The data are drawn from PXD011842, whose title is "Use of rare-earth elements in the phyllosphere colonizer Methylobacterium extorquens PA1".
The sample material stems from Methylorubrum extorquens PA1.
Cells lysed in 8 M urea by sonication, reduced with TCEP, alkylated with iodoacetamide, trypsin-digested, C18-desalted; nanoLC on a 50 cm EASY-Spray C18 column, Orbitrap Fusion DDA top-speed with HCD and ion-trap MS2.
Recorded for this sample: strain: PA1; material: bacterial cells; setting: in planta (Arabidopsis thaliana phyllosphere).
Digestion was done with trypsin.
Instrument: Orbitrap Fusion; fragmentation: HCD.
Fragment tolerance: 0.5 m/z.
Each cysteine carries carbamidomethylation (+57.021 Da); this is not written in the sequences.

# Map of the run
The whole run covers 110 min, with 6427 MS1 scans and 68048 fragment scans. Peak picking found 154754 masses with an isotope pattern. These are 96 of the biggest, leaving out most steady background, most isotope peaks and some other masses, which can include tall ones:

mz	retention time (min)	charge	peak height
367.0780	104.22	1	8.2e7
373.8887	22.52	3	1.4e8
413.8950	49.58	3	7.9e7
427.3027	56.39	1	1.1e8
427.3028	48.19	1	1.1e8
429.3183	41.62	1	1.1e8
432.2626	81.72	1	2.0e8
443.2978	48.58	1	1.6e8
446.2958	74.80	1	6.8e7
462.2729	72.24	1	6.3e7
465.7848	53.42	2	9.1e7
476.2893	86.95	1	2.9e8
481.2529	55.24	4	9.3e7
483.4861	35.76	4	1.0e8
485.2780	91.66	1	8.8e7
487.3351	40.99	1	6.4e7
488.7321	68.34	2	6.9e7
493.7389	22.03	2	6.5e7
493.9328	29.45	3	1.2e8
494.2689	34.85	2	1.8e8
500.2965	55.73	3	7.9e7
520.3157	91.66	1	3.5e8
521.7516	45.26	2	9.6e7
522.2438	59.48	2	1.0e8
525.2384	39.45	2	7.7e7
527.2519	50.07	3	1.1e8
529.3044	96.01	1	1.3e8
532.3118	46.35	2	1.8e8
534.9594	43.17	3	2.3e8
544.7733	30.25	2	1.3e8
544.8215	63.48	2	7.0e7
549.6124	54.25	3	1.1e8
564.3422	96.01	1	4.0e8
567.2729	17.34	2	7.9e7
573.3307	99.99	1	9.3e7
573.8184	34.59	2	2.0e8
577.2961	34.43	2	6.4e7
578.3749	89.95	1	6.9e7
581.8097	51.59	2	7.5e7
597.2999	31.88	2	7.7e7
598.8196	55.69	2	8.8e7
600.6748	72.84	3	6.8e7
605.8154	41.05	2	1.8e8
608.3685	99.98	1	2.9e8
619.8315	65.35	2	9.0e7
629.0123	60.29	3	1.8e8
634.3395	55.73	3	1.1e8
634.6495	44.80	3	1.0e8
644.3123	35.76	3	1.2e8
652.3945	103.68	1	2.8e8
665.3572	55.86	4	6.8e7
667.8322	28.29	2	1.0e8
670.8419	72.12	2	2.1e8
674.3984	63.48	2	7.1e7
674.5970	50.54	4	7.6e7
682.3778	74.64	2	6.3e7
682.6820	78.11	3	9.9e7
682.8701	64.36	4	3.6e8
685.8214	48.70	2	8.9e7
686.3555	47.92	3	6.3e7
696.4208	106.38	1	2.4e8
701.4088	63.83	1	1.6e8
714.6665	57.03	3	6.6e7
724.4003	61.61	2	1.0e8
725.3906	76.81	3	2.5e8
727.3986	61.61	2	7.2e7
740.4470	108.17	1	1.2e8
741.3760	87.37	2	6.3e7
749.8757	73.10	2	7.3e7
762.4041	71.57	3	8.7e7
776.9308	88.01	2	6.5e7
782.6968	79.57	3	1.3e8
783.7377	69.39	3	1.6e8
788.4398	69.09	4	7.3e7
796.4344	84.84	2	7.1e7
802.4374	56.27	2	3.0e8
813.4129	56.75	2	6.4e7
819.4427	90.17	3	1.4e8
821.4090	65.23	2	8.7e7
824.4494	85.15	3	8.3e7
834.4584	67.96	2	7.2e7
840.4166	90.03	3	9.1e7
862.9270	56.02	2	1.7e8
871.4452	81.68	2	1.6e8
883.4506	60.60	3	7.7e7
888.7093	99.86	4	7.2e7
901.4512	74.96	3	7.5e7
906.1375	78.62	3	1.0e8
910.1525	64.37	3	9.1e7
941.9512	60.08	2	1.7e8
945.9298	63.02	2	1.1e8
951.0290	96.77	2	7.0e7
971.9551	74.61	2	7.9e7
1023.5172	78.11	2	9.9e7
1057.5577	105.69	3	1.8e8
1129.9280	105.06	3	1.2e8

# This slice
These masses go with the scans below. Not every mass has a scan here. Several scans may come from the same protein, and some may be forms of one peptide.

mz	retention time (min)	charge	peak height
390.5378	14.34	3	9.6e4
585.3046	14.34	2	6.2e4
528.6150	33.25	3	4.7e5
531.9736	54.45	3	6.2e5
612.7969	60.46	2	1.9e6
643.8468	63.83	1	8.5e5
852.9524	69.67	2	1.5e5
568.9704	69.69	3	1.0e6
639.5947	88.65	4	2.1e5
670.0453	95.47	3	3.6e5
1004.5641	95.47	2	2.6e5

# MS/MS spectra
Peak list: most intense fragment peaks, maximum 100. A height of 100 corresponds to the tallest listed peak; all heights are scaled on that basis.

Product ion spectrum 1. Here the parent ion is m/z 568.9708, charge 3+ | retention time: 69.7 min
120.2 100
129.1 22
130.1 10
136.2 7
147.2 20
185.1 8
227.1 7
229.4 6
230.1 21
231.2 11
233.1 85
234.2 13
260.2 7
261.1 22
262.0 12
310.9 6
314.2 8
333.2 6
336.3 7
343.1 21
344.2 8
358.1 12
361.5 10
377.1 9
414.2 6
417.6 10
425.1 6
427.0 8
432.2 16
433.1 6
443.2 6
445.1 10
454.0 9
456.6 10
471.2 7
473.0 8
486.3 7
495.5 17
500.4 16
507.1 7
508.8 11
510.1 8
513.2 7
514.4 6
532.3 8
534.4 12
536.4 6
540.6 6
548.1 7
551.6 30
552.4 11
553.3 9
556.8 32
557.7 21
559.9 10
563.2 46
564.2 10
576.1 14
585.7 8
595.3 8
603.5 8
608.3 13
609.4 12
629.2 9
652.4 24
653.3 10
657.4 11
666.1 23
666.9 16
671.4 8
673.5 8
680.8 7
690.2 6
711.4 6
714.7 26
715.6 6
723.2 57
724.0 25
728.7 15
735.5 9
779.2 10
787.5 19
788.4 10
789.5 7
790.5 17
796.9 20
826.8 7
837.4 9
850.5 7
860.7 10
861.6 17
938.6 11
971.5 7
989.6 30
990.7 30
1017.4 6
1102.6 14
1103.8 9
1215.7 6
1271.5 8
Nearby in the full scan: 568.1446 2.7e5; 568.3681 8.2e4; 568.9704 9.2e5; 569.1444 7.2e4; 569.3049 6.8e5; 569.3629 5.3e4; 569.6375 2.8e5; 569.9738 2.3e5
Top hit: LFNDLLEAHGYATLK (confident)
Source protein: Response regulator (BK022_20790, A0A1S1P5L4, Methylorubrum extorquens)
Assignments: y1 (147.2), y2 (260.2), y4 (432.2), y5 (595.3), y6 (652.4), y9 (989.6), y9²⁺ (495.5), y10 (1102.6), y11 (1215.7), y11²⁺ (608.3), y12²⁺ (666.1), b2 (261.1), y1-H2O (129.1), y9-H2O (971.5), y9-H2O²⁺ (486.3), a2 (233.1), y13²⁺ or b13²⁺ (723.2), precursor-H2O³⁺ (563.2), immonium F (120.2), immonium Y (136.2), y4 isotope (433.1), y6 isotope (653.3)

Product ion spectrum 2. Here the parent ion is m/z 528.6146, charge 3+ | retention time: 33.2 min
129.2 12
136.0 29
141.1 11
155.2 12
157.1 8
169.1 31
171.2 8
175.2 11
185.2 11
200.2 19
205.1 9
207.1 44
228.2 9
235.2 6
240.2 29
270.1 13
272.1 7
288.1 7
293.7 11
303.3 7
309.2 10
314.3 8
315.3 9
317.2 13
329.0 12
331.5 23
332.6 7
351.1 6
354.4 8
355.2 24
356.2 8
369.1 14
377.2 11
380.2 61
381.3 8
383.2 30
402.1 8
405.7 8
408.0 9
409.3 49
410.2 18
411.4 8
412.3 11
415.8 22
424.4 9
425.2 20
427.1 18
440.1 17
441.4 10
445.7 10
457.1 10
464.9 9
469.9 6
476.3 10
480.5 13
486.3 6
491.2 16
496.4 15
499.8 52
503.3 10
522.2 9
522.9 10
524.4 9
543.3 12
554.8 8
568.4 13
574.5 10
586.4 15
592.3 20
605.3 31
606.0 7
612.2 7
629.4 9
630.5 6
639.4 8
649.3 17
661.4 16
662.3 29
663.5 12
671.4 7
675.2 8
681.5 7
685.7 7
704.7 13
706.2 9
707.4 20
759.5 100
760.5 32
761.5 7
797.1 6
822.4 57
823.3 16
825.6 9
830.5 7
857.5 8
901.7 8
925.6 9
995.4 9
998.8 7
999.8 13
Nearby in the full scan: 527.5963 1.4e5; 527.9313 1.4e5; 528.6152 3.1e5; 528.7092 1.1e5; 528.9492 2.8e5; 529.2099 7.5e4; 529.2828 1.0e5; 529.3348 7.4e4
Top hit: ESAIGQPAAPGPVPHR (confident)
Source protein: Porin (TK0001_1461, A0A2N9ALA3, Methylorubrum extorquens)
Assignments: y1 (175.2), y3 (409.3), y5 (605.3), y5²⁺ (303.3), y6 (662.3), y7 (759.5), y7²⁺ (380.2), y8 (830.5), y8²⁺ (415.8), y10²⁺ (499.8), y12²⁺ (592.3), b3 (288.1), b6 (586.4), b3-H2O (270.1), b4-H2O (383.2), b5-H2O (440.1), precursor-H2O³⁺ (522.9), y3 isotope (410.2), y6 isotope (663.5), y7 isotope (760.5)

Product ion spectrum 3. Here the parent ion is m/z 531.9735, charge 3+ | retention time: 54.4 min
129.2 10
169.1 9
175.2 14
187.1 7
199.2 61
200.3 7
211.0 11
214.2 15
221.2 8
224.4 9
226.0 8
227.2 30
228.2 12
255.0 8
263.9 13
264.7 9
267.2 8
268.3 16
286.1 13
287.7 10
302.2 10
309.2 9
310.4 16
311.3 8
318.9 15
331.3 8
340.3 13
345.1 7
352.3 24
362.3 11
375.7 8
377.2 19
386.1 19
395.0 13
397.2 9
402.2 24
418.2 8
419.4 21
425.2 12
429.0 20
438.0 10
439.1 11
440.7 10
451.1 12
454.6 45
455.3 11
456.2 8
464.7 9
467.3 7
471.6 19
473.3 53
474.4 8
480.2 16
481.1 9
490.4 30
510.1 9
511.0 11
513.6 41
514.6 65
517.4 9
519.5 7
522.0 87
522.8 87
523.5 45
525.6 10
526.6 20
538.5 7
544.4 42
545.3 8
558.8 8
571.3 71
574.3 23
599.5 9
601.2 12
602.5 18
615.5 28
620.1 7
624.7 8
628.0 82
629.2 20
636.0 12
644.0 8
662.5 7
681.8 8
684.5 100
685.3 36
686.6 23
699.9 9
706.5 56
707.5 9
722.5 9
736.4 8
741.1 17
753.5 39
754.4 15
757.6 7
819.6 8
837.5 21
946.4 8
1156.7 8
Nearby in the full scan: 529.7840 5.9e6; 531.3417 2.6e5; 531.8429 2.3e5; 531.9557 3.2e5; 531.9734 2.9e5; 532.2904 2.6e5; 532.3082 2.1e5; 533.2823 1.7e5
Top hit: LLLLVNAPADGGERR (confident)
Source protein: Phytoene desaturase (crtI, A0AAX3W932, Methylorubrum extorquens)
Assignments: y1 (175.2), y2 (331.3), y4 (517.4), y5 (574.3), y6²⁺ (345.1), y9²⁺ (464.7), y9³⁺ (310.4), y10²⁺ (522.0), y11²⁺ (571.3), y12²⁺ (628.0), y13²⁺ (684.5), y14²⁺ (741.1), b2 (227.2), b3 (340.3), b10²⁺ (511.0), a2 (199.2)

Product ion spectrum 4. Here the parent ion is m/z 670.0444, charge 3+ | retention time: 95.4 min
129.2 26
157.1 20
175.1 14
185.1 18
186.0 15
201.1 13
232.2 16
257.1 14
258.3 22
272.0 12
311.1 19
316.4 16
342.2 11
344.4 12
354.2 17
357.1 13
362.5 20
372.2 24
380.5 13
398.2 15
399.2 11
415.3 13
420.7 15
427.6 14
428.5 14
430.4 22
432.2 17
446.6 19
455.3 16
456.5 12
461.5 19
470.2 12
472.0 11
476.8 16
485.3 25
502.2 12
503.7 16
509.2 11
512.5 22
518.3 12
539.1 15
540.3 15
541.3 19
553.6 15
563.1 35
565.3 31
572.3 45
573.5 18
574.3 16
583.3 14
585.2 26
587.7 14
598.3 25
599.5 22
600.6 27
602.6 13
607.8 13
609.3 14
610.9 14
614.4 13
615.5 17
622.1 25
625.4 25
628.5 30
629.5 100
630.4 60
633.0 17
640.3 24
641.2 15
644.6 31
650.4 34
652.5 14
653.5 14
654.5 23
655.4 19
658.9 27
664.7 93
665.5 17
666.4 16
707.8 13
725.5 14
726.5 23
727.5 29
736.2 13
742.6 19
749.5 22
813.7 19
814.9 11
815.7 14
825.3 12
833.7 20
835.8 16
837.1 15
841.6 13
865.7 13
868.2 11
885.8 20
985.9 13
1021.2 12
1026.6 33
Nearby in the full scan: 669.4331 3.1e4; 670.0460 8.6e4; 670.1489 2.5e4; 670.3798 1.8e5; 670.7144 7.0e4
Top hit: IAADAVIANADVAALGGGLLGR (confident)
Source protein: Phytoene desaturase (crtI, A0AAX3W932, Methylorubrum extorquens)
Assignments: y1 (175.1), y2 (232.2), y6 (572.3), y7 (629.5), y8 (742.6), y9 (813.7), b2 (185.1), b6 (541.3), b7 (654.5), b12²⁺ (563.1), a2 or y1-H2O (157.1), y6 isotope (573.5), y9 isotope (814.9)

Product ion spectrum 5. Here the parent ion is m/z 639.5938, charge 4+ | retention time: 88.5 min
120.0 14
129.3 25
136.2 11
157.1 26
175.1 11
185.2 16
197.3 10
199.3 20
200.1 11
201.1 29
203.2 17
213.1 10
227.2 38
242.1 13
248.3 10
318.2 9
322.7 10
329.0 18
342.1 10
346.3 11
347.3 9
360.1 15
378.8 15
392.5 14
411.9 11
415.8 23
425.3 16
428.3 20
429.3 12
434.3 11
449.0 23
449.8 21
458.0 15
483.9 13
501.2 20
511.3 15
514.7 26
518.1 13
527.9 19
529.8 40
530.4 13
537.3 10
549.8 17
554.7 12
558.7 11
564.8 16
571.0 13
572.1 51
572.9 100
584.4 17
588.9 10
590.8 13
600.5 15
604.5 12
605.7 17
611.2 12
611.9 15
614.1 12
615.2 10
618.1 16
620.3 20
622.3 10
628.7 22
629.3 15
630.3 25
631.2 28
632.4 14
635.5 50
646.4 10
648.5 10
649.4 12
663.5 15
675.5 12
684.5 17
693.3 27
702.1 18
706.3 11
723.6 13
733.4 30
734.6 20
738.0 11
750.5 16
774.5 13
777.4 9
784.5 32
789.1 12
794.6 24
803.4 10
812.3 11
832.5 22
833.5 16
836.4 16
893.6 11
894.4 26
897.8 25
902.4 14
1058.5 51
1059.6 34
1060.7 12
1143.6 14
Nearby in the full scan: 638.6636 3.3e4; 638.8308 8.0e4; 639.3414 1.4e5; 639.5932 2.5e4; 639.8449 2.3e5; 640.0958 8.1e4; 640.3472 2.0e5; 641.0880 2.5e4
Top hit: AHHPDLILMDIQLPEVSGLEVTK (confident)
Source protein: Response regulator (BK022_20790, A0A1S1P5L4, Methylorubrum extorquens)
Assignments: y2 (248.3), y6 (646.4), y7 (733.4), y8 (832.5), y10 (1058.5), y10²⁺ (529.8), b3 (346.3), b7 (784.5), b10 (1143.6), b10²⁺ (572.1), b4-H2O (425.3), a3 (318.2), precursor-H2O⁴⁺ (635.5), y10 isotope (1059.6)

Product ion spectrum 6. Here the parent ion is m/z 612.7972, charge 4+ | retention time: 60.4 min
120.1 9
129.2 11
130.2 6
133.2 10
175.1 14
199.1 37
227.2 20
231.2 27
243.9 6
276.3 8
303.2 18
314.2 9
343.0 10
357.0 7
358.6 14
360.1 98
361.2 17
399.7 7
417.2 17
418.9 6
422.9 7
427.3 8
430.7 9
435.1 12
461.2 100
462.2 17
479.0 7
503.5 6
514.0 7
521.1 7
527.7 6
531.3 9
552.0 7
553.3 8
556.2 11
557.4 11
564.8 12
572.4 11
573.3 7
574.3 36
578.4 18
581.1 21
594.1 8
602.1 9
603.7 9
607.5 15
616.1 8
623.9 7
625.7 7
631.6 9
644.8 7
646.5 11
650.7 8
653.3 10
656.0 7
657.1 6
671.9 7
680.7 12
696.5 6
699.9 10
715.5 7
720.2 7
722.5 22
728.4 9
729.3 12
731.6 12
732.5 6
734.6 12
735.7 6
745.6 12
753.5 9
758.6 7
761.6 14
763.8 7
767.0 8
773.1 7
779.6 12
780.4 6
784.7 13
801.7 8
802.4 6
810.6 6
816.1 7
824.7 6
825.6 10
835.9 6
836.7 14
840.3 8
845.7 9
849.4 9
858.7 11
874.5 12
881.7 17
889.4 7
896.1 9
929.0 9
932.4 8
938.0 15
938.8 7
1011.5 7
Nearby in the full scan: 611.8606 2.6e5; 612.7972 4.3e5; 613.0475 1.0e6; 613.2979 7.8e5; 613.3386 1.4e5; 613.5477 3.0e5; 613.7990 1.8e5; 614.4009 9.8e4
Top hit: not identified

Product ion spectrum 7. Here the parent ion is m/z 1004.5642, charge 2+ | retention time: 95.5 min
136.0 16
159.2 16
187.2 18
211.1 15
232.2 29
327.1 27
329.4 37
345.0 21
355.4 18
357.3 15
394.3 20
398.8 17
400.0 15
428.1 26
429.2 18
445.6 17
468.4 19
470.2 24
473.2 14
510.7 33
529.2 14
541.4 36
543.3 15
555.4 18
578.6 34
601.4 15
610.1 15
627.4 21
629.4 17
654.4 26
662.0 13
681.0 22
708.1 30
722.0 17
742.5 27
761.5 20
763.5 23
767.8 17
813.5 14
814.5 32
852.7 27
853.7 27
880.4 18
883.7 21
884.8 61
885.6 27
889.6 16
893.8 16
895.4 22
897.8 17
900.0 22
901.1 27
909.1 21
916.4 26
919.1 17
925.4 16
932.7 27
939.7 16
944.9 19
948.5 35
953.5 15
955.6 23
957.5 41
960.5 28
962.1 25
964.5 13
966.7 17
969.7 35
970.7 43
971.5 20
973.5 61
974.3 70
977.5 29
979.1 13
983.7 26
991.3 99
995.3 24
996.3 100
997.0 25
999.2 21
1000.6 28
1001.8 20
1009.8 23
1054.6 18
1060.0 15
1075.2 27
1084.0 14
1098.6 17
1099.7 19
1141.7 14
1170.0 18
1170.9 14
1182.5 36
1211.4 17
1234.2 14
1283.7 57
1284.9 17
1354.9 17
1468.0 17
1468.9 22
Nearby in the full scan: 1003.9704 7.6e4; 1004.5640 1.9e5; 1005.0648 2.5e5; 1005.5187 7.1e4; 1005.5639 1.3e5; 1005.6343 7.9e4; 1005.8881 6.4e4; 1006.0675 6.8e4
Same neutral mass as scan 4, at another charge and at about the same time. The peaks in common include that scan's b6, b7, y2, y7, y8 and y9.
Top hit: IAADAVIANADVAALGGGLLGR (confident)
Source protein: Phytoene desaturase (crtI, A0AAX3W932, Methylorubrum extorquens)
Assignments: y2 (232.2), y7 (629.4), y8 (742.5), y9 (813.5), y10 (884.8), y11 (983.7), y12 (1098.6), y14 (1283.7), y15 (1354.9), y16 (1468.0), y21²⁺ (948.5), b6 (541.4), b7 (654.4), y6-NH3 (555.4), y10 isotope (885.6), y14 isotope (1284.9)

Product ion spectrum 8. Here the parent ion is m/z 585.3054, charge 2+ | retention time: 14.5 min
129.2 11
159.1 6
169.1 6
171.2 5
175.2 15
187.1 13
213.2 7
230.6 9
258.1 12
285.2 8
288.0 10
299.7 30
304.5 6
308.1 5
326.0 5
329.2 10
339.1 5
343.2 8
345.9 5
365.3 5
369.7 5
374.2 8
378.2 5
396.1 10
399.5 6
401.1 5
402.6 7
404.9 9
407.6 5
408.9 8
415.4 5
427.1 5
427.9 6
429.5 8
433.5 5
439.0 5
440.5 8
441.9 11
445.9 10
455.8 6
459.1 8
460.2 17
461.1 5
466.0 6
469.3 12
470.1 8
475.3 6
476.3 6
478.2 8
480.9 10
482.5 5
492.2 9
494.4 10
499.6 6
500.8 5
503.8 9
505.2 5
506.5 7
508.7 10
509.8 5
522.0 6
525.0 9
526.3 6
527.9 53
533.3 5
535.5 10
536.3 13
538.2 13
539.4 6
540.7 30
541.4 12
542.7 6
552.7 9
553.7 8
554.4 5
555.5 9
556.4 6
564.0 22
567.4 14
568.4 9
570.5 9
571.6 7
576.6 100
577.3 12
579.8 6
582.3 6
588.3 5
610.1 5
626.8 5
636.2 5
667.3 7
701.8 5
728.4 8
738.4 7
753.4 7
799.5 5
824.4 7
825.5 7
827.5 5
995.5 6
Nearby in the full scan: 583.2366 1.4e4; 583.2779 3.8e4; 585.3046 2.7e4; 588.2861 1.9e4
Top hit: DAAAAGDRVPAR (confident)
Source protein: Phytoene desaturase (crtI, A0AAX3W932, Methylorubrum extorquens)
Assignments: y1 (175.2), y3 (343.2), y11²⁺ (527.9), b2 (187.1), b3 (258.1), b4 (329.2), b8 (728.4), b9 (827.5), b11 (995.5), y7-NH3 (753.4), y8-NH3 (824.4), b2-H2O (169.1), a2 (159.1), precursor-H2O²⁺ (576.6)

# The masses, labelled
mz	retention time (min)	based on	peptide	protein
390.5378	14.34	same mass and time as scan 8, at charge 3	DAAAAGDRVPAR	crtI
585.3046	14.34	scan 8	DAAAAGDRVPAR	crtI
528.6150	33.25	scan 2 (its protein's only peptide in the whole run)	ESAIGQPAAPGPVPHR	Porin (A0A2N9ALA3) (rests on one peptide)
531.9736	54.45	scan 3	LLLLVNAPADGGERR	crtI
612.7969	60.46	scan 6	not assigned	-
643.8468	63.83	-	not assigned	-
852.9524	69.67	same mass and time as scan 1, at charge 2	LFNDLLEAHGYATLK	Response regulator (A0A1S1P5L4)
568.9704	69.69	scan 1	LFNDLLEAHGYATLK	Response regulator (A0A1S1P5L4)
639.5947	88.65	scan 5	AHHPDLILMDIQLPEVSGLEVTK	Response regulator (A0A1S1P5L4)
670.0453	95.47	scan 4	IAADAVIANADVAALGGGLLGR	crtI
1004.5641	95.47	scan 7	IAADAVIANADVAALGGGLLGR	crtI

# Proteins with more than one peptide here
- Scans 1 and 5: 2 peptides of Response regulator (BK022_20790, A0A1S1P5L4, Methylorubrum extorquens). These scans cover residues 17-31 and 44-66 of its 126 residues.
- Scans 3, 4, 7 and 8: 3 peptides of Phytoene desaturase (crtI, A0AAX3W932, Methylorubrum extorquens). These scans cover residues 272-305 and 376-390 of its 499 residues.